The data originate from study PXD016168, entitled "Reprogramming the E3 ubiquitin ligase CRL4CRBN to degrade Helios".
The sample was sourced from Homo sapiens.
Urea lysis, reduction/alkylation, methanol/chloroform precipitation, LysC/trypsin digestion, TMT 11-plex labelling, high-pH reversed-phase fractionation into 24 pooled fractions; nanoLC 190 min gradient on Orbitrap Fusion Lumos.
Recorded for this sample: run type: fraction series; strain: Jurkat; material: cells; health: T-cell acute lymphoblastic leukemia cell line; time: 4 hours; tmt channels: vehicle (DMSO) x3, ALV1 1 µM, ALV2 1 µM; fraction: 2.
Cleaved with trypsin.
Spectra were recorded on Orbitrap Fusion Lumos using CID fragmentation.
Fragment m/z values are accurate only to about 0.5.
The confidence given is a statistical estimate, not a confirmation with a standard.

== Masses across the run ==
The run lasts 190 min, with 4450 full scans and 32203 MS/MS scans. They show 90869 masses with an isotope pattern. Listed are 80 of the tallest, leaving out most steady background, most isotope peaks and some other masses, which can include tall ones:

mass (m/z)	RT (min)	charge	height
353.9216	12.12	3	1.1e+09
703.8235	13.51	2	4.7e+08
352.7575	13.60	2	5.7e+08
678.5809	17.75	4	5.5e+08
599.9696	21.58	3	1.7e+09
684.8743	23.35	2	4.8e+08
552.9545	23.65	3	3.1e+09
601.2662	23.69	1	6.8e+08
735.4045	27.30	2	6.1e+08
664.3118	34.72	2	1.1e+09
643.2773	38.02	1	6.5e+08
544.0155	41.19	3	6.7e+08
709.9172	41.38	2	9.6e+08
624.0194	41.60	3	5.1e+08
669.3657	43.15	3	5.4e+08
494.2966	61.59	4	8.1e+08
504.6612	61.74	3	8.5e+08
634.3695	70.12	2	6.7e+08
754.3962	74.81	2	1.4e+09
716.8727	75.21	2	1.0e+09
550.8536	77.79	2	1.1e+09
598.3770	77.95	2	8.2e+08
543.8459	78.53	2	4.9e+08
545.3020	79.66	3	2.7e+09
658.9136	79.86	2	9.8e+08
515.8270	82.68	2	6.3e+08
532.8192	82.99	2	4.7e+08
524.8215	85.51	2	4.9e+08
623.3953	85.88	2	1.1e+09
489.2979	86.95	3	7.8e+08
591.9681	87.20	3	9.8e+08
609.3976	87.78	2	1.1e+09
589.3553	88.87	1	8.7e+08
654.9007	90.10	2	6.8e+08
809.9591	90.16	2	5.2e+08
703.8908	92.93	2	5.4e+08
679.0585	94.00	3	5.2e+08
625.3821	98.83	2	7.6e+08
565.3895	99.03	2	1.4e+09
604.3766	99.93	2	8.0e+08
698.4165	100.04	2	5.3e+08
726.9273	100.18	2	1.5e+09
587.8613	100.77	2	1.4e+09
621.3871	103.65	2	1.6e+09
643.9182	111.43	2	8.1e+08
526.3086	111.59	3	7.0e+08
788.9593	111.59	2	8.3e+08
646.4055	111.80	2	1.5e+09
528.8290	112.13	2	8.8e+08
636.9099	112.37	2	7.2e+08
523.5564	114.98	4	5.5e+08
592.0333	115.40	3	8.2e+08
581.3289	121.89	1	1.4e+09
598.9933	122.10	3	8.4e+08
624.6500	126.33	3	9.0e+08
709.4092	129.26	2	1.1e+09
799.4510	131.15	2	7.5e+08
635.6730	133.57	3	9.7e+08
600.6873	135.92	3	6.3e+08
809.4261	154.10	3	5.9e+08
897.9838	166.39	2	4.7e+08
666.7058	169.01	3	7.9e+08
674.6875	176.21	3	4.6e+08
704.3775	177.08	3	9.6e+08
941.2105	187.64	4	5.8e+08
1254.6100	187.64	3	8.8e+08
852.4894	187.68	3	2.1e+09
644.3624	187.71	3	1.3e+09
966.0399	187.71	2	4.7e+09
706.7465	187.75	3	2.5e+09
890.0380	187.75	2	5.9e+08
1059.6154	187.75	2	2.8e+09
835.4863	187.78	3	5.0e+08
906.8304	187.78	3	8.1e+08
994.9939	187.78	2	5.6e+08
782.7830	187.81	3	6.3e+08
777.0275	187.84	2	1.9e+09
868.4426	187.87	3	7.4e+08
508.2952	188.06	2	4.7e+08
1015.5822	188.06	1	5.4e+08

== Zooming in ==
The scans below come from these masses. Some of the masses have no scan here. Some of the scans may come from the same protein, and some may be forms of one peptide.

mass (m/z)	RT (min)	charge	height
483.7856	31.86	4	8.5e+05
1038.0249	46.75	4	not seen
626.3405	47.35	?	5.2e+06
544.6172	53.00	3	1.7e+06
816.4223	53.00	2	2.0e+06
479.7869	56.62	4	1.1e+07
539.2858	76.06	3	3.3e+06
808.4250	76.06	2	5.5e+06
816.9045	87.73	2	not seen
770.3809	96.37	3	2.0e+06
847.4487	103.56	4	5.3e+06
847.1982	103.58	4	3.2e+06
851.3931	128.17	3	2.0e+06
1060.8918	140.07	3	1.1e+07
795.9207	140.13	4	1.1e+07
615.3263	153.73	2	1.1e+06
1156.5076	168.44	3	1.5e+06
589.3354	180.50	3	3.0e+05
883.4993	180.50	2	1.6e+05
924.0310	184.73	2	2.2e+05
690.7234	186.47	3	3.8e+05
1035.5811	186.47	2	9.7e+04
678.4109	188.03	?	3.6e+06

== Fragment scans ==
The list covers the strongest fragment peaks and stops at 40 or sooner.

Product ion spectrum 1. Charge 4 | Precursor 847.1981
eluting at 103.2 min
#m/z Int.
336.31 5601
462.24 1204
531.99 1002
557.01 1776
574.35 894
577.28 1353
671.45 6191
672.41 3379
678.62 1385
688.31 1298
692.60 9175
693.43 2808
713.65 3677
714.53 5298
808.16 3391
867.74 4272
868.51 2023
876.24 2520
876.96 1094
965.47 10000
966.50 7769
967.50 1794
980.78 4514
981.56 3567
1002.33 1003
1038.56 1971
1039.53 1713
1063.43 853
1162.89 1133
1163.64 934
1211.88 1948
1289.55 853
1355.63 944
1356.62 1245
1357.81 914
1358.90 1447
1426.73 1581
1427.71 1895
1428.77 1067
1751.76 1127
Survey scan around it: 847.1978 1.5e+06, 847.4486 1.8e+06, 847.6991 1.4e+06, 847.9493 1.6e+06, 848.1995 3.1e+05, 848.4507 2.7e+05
Ranking:
* [+229.1629]-YGGSVGSQPPPVAPEPGPVPSSPSQEPPTK[+229.1629] [90%]
Explained peaks:
336.31: y4(2+)
531.99: b9(2+)
557.01: y8(2+)
574.35: y3
671.45: y4
672.41: y4 iso1
678.62: b12(2+)
692.60: y11(2+)
867.74: y15(2+)
965.47: b8
966.50: b8 iso1
980.78: y17(2+)
1002.33: b19(2+)
1162.89: y21(2+)
1355.63: b12
1426.73: b13

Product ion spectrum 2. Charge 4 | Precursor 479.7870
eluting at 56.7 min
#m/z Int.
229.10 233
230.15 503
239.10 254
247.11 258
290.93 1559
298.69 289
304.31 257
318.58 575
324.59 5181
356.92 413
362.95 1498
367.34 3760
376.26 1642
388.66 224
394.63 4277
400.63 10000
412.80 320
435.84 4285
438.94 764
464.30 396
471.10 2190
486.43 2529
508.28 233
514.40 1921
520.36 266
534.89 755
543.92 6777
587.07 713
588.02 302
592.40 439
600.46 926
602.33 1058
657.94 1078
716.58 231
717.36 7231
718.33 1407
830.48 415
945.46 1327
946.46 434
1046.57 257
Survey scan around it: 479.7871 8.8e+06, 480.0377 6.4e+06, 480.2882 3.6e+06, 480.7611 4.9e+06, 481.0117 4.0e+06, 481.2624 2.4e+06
Ranking:
* [+229.1629]-LGAMDIDTHK[+229.1629]K[+229.1629] [99%]
Explained peaks:
362.95: y5(3+)
367.34: y2(2+)
376.26: y1
400.63: y6(3+)
435.84: y3(2+)
464.30: b7-18(2+)
486.43: y4(2+)
514.40: b10(3+)
534.89: y5-18(2+)
543.92: y5(2+)
592.40: b9(2+)
600.46: y6(2+)
602.33: b4
657.94: y7(2+)
716.58: y2-17
717.36: b5
718.33: b5 iso1
830.48: b6
945.46: b7
946.46: b7 iso1
1046.57: b8

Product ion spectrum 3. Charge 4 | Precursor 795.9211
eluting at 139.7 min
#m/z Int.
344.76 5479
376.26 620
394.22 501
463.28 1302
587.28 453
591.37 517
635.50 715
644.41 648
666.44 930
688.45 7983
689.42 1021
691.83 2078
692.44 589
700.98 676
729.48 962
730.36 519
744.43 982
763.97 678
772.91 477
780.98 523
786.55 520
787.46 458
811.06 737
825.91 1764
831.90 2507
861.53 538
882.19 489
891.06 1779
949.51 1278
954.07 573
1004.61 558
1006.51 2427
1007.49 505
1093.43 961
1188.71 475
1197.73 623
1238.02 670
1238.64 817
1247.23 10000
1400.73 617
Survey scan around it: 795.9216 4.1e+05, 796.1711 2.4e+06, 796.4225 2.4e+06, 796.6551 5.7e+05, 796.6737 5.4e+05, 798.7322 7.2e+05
Ranking:
* [+229.1629]-QLLSDYGPPSLGYTQGTGNSQVPQSK[+229.1629] [99%]
Explained peaks:
344.76: y4(2+)
376.26: y1
463.28: y2
587.28: y9(2+)
591.37: y3
666.44: y11(2+)
688.45: y4
689.42: y4 iso1
729.48: b12(2+)
780.98: y13(2+)
786.55: b5
811.06: b13(2+)
861.53: b14(2+)
891.06: y15(2+)
949.51: b6
954.07: b16(2+)
1004.61: b17(2+)
1006.51: b7
1007.49: b7 iso1
1188.71: b21-18(2+)
1197.73: b21(2+)
1238.02: b22-18(2+)
1247.23: b22(2+)
1400.73: b11

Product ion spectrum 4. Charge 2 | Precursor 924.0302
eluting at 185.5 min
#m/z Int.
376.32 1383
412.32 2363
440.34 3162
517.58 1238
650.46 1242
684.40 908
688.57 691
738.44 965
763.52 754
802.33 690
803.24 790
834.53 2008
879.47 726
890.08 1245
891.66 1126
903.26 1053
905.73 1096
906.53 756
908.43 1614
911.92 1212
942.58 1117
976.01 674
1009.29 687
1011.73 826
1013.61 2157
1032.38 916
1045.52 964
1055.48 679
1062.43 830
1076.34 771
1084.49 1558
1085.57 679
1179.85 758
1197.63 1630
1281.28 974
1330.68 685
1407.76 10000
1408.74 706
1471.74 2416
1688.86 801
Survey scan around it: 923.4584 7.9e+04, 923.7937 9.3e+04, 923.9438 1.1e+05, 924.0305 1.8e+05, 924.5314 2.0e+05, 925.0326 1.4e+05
Ranking:
* [+229.1629]-PIPILAAGFC[+57.0215]SDK[+229.1629] [99%]
Explained peaks:
376.32: y1
412.32: a2
440.34: b2
650.46: b4
738.44: y4
763.52: b5
834.53: b6
905.73: b7
942.58: y6
1013.61: y7
1084.49: y8
1085.57: y8 iso1
1179.85: y9-18
1197.63: y9
1407.76: y11
1408.74: y11 iso1
1471.74: b12

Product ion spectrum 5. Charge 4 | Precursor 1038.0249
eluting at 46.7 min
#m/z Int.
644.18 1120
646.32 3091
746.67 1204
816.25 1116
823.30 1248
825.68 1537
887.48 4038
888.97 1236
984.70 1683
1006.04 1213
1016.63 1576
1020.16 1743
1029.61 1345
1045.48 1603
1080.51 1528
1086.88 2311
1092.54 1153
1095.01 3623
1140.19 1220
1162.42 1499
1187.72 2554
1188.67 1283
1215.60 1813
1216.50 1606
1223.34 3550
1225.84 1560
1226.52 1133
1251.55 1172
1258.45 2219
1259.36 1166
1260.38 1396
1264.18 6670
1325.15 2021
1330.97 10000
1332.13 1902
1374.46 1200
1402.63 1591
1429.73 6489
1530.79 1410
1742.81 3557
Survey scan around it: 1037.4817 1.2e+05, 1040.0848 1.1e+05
Ranking:
* [+229.1629]-EPTSSEQGGLEGSGSAAGEGK[+229.1629]PALSEEERQEQTK[+229.1629] selected as M+1 [50%]
* [+229.1629]-EPTSSEQ[+0.9840]GGLEGSGSAAGEGK[+229.1629]PALSEEERQEQTK[+229.1629] [25%]
Explained peaks for the leading candidate:
644.18: b4
887.48: y21(3+) or y13(2+)
1045.48: b8
1095.01: y15(2+)
1140.19: y29(3+)
1187.72: y17(2+)
1215.60: b10
1216.50: b10 iso1
1223.34: y18(2+)
1264.18: y33(3+)
1330.97: y21(2+)
1374.46: y22(2+)
1402.63: y23(2+)

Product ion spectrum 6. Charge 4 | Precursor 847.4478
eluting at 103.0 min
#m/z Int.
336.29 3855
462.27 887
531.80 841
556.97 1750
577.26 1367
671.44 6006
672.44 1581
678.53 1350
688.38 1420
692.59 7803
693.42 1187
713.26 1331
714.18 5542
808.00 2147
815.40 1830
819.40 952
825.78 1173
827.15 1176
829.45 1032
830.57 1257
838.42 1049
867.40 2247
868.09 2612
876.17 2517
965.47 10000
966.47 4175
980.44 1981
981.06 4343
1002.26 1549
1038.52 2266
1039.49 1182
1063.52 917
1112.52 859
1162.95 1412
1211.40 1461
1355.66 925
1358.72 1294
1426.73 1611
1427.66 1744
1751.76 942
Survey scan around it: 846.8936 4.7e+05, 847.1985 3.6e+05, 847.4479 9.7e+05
Ranking:
* [+229.1629]-YGGSVGSQPPPVAPEPGPVPSSPSQEPPTK[+229.1629] selected as M+1 [80%]
Explained peaks:
336.29: y4(2+)
531.80: b9(2+)
556.97: y8(2+)
671.44: y4
672.44: y4 iso1
678.53: b12(2+)
692.59: y11(2+)
714.18: b13(2+)
819.40: b7-18 or y14(2+)
827.15: b15(2+)
867.40: y15(2+)
965.47: b8
966.47: b8 iso1
980.44: y17(2+)
1002.26: b19(2+)
1112.52: y8
1162.95: y21(2+)
1211.40: y22(2+)
1355.66: b12
1426.73: b13
1427.66: b13 iso1

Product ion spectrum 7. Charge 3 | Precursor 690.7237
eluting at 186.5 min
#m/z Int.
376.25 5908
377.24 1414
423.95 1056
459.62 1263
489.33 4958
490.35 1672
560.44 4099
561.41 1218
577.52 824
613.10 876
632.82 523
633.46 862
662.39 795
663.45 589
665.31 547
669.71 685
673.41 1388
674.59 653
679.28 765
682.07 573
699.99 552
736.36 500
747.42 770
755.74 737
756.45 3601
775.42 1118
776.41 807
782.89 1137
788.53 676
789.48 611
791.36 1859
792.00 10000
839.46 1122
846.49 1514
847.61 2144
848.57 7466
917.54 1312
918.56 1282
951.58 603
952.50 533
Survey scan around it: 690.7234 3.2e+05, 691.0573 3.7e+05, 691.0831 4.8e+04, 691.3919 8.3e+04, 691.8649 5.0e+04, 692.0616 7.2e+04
Ranking:
* [+229.1629]-ADFVLAAN[+0.9840]SYDLAIK[+229.1629] [90%]
Explained peaks:
376.25: y1
377.24: y1 iso1
423.95: b6(2+)
459.62: b7(2+)
489.33: y2
490.35: y2 iso1
560.44: y3 or b9(2+)
577.52: y8(2+)
613.10: y9(2+)
632.82: b10-18(2+)
662.39: b4
673.41: y4
674.59: y4 iso1
775.42: b5
788.53: y5
791.36: b13(2+)
846.49: b6
917.54: b7
951.58: y6

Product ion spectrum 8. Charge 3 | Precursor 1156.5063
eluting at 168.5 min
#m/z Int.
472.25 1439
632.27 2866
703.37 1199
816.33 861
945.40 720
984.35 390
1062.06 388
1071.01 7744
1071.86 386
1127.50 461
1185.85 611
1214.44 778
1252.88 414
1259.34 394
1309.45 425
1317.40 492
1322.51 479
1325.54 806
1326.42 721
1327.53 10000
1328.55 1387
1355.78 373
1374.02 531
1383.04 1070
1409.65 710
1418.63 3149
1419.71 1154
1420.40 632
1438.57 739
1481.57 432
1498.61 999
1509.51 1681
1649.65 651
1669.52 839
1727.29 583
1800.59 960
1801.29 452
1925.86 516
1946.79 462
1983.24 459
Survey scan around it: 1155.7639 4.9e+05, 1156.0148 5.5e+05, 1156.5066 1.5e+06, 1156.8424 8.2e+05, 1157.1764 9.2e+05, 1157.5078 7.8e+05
Ranking:
* [+42.0106]-ADGNEDLRADDLPGPAFESYESMELAC[+57.0215]PAER [90%]
Explained peaks:
472.25: y4
632.27: y5
703.37: y6
816.33: y7
984.35: b9
1071.01: y19(2+)
1127.50: y20(2+)
1214.44: b11
1309.45: b12-18
1327.53: b12
1328.55: b12 iso1
1374.02: b25-18(2+)
1383.04: b25(2+)
1409.65: b26-18(2+)
1418.63: b26(2+)
1438.57: y12-17
1481.57: b14
1498.61: b27(2+)
1649.65: b16
1669.52: y30-17(2+)
1925.86: b18

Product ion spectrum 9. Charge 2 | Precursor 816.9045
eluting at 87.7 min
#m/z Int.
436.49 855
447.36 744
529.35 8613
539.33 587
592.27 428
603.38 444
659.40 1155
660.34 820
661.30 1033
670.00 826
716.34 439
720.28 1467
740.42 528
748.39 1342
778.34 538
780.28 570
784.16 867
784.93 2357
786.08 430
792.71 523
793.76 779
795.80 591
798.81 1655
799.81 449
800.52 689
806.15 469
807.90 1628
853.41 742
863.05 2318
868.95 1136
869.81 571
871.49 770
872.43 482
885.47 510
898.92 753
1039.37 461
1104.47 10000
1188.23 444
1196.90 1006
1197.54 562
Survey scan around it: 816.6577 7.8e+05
Ranking:
* [+229.1629]-C[+57.0215]GWDIAGDPGSIR [90%]
Explained peaks:
447.36: b2
529.35: y5
720.28: a4
748.39: b4
807.90: parent-18(2+)
885.47: y9
1104.47: b8

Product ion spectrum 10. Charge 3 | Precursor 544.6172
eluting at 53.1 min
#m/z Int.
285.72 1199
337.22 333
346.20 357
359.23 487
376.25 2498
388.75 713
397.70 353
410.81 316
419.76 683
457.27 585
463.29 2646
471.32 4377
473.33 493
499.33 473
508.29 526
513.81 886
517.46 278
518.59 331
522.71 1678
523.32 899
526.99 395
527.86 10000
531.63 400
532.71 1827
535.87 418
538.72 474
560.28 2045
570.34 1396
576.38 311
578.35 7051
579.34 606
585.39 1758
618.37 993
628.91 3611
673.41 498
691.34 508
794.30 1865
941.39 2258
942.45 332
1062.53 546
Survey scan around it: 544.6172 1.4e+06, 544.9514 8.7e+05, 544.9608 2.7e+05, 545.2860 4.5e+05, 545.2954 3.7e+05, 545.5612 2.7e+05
Ranking:
* [+229.1629]-QDSSM[+15.9949]FLDSK[+229.1629] [99%]
Explained peaks:
346.20: y4(2+)
359.23: y1-17
376.25: y1
388.75: b5-18(2+)
397.70: b5(2+)
410.81: y5-18(2+)
419.76: y5(2+)
463.29: y2
471.32: b6(2+)
473.33: b2
527.86: b7(2+)
560.28: b3
576.38: b8-18(2+)
578.35: y3
579.34: y3 iso1
585.39: b8(2+)
628.91: b9(2+)
673.41: y4-18
691.34: y4
794.30: b5
941.39: b6
942.45: b6 iso1

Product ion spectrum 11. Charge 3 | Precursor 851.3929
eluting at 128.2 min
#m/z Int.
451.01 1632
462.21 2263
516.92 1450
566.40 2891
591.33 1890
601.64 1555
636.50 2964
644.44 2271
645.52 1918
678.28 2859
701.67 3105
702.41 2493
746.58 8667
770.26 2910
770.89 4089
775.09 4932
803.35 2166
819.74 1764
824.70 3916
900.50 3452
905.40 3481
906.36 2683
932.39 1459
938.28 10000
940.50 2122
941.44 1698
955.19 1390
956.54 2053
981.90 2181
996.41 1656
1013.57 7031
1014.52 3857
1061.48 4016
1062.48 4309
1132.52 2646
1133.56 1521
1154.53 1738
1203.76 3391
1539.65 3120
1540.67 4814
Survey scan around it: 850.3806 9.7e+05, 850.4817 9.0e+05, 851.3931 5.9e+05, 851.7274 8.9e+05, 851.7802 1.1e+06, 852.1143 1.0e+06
Ranking:
* [+229.1629]-DDDDINDVASMAGVNLSEESAR [90%]
Explained peaks:
462.21: y4
516.92: b7(2+)
566.40: b8(2+)
591.33: y5
678.28: y6
746.58: b12(2+)
775.09: b13(2+)
803.35: b5
824.70: b14(2+)
905.40: y8
932.39: y18(2+)
938.28: b16(2+)
981.90: b17(2+)
1061.48: y10
1132.52: y11
1133.56: y11 iso1

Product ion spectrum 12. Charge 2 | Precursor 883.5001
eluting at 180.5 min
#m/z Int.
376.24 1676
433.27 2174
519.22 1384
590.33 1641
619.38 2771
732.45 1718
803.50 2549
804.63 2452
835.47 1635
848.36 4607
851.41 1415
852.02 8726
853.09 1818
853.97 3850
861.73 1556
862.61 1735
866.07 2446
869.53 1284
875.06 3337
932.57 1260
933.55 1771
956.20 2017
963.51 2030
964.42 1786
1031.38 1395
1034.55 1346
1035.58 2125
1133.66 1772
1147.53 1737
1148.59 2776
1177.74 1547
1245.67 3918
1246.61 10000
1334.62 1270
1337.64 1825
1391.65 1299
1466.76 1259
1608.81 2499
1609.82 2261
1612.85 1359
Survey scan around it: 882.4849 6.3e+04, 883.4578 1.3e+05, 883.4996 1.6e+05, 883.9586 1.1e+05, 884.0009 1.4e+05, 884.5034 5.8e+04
Ranking:
* [+229.1629]-AEGFTVEALWGK[+229.1629] [99%]
Explained peaks:
376.24: y1
433.27: y2
619.38: y3
732.45: y4
803.50: y5
932.57: y6
963.51: b7
1034.55: b8
1147.53: b9

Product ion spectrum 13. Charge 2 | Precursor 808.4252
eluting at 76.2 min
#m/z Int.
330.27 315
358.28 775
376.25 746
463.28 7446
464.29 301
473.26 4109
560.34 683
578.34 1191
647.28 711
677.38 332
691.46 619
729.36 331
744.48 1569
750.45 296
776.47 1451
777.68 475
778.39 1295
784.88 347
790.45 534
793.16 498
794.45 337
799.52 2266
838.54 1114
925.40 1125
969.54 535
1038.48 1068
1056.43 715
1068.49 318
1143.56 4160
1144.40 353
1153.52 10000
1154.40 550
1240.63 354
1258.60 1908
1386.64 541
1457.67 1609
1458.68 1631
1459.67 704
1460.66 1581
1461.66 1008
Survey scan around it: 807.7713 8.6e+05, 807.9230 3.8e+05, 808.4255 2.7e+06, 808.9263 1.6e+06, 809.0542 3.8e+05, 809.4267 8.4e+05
Relative to scan 10, the neutral mass is about 15.99 Da lighter. Shared peaks include scan 10's b2, y1, y2, y3 and y4. Shifted by that mass: that scan's b5 to 778.39, b6 to 925.40.
Ranking:
* [+229.1629]-QDSSMFLDSK[+229.1629] [99%]
Explained peaks:
330.27: a1
376.25: y1
463.28: y2
464.29: y2 iso1
473.26: b2
578.34: y3
647.28: b4
691.46: y4
778.39: b5
799.52: parent-18(2+)
838.54: y5
925.40: b6
969.54: y6
1038.48: b7
1056.43: y7
1143.56: y8
1144.40: y8 iso1
1153.52: b8
1154.40: b8 iso1
1258.60: y9

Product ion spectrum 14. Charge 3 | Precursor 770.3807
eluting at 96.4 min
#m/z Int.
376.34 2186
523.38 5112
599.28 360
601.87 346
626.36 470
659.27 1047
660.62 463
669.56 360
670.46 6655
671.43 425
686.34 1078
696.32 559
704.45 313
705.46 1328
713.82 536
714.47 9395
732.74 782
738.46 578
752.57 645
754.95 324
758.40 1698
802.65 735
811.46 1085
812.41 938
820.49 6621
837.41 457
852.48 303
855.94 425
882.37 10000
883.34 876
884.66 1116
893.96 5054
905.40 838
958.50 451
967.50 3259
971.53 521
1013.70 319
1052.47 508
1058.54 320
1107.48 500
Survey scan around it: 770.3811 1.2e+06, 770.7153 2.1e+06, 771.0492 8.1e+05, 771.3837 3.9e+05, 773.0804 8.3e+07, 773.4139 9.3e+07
Ranking:
* [+42.0106]-ASSHSSSPVPQGSSSDVFFK[+229.1629] [99%]
Explained peaks:
376.34: y1
523.38: y2
599.28: b6
601.87: y9(2+)
626.36: b13(2+)
670.46: y3
671.43: y3 iso1
686.34: b7
705.46: y11-18(2+)
714.47: y11(2+)
752.57: y4-17
754.95: y12-18(2+)
811.46: b17-18(2+)
820.49: b17(2+)
855.94: y14(2+)
882.37: b9
883.34: b9 iso1
884.66: y5
893.96: b18(2+)
958.50: b19-18(2+)
967.50: b19(2+)
971.53: y6
1058.54: y7
1107.48: b11

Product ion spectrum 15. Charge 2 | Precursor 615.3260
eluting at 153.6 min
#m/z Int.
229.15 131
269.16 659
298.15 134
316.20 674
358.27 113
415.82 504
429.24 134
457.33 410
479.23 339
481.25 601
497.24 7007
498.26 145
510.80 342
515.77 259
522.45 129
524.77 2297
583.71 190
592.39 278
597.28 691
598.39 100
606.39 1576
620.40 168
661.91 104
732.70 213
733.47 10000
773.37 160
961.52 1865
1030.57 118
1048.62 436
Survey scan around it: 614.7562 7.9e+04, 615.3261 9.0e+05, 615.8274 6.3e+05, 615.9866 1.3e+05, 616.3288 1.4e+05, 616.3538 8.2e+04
Ranking:
* [+229.1629]-QVYLPMSY [99%]
Explained peaks:
269.16: y2
358.27: b1
457.33: b2
479.23: y4-18
497.24: y4
498.26: y4 iso1
606.39: parent-18(2+)
620.40: b3
733.47: b4
961.52: b6
1030.57: b7-18
1048.62: b7

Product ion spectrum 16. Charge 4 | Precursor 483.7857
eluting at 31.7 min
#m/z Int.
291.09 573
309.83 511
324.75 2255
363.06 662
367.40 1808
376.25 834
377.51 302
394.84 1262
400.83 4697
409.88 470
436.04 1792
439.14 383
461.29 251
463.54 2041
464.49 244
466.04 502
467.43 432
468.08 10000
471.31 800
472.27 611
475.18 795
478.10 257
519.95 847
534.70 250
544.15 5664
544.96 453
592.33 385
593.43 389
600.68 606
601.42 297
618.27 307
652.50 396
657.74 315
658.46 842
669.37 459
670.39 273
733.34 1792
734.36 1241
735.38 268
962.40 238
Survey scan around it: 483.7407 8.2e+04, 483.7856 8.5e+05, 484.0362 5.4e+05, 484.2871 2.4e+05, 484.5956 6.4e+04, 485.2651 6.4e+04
Against scan 2, this peptide measures about 15.99 Da heavier. Recurring here: scan 2's y1, y3(2+), y5(2+) and y6(3+). Shifted by that mass, divided by the ion's charge: scan 2's b4 to 618.27, b10(3+) to 519.95.
Ranking:
* [+229.1629]-LGAM[+15.9949]DIDTHK[+229.1629]K[+229.1629] [99%]
Explained peaks:
367.40: b5(2+) or y2(2+)
376.25: y1
400.83: y6(3+)
436.04: y3(2+)
471.31: b3
519.95: b10(3+)
544.15: y5(2+)
618.27: b4
733.34: b5 or y2

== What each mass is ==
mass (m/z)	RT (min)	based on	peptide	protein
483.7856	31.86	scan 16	[+229.1629]-LGAM[+15.9949]DIDTHK[+229.1629]K[+229.1629]	WDR43
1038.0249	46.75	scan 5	[+229.1629]-EPTSSEQGGLEGSGSAAGEGK[+229.1629]PALSEEERQEQTK[+229.1629] selected as M+1 (uncertain)	UBXN1, if the peptide is right
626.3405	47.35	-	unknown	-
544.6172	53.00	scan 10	[+229.1629]-QDSSM[+15.9949]FLDSK[+229.1629]	ACAP2
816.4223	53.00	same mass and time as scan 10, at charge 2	[+229.1629]-QDSSM[+15.9949]FLDSK[+229.1629]	ACAP2
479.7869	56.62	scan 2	[+229.1629]-LGAMDIDTHK[+229.1629]K[+229.1629]	WDR43
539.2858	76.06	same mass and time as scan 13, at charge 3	[+229.1629]-QDSSMFLDSK[+229.1629]	ACAP2
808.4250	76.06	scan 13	[+229.1629]-QDSSMFLDSK[+229.1629]	ACAP2
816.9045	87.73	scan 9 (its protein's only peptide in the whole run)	[+229.1629]-C[+57.0215]GWDIAGDPGSIR	TICAM1 (rests on one peptide)
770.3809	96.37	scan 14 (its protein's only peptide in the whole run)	[+42.0106]-ASSHSSSPVPQGSSSDVFFK[+229.1629]	VPS54 (rests on one peptide)
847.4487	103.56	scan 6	[+229.1629]-YGGSVGSQPPPVAPEPGPVPSSPSQEPPTK[+229.1629] selected as M+1 (uncertain)	UBXN1, if the peptide is right
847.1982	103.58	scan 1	[+229.1629]-YGGSVGSQPPPVAPEPGPVPSSPSQEPPTK[+229.1629]	UBXN1
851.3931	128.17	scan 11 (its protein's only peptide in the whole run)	[+229.1629]-DDDDINDVASMAGVNLSEESAR	TAF4 (rests on one peptide)
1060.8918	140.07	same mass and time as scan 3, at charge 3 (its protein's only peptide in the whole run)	[+229.1629]-QLLSDYGPPSLGYTQGTGNSQVPQSK[+229.1629]	CDK2AP1 (rests on one peptide)
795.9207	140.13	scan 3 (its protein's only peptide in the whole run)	[+229.1629]-QLLSDYGPPSLGYTQGTGNSQVPQSK[+229.1629]	CDK2AP1 (rests on one peptide)
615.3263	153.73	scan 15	[+229.1629]-QVYLPMSY	LSS
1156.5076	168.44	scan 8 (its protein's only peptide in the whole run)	[+42.0106]-ADGNEDLRADDLPGPAFESYESMELAC[+57.0215]PAER	KLHDC2 (rests on one peptide)
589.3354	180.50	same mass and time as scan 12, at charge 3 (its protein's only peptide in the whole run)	[+229.1629]-AEGFTVEALWGK[+229.1629]	GFOD2 (rests on one peptide)
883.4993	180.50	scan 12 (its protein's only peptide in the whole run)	[+229.1629]-AEGFTVEALWGK[+229.1629]	GFOD2 (rests on one peptide)
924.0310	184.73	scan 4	[+229.1629]-PIPILAAGFC[+57.0215]SDK[+229.1629]	WDR43
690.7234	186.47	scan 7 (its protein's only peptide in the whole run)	[+229.1629]-ADFVLAAN[+0.9840]SYDLAIK[+229.1629]	FKBP8 (rests on one peptide)
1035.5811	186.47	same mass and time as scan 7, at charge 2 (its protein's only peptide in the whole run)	[+229.1629]-ADFVLAAN[+0.9840]SYDLAIK[+229.1629]	FKBP8 (rests on one peptide)
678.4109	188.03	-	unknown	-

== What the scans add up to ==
- Scans 2, 4 and 16: 2 peptides of WD repeat-containing protein 43 (WDR43, Q15061). These scans cover residues 332-344 and 442-452 of its 677 residues.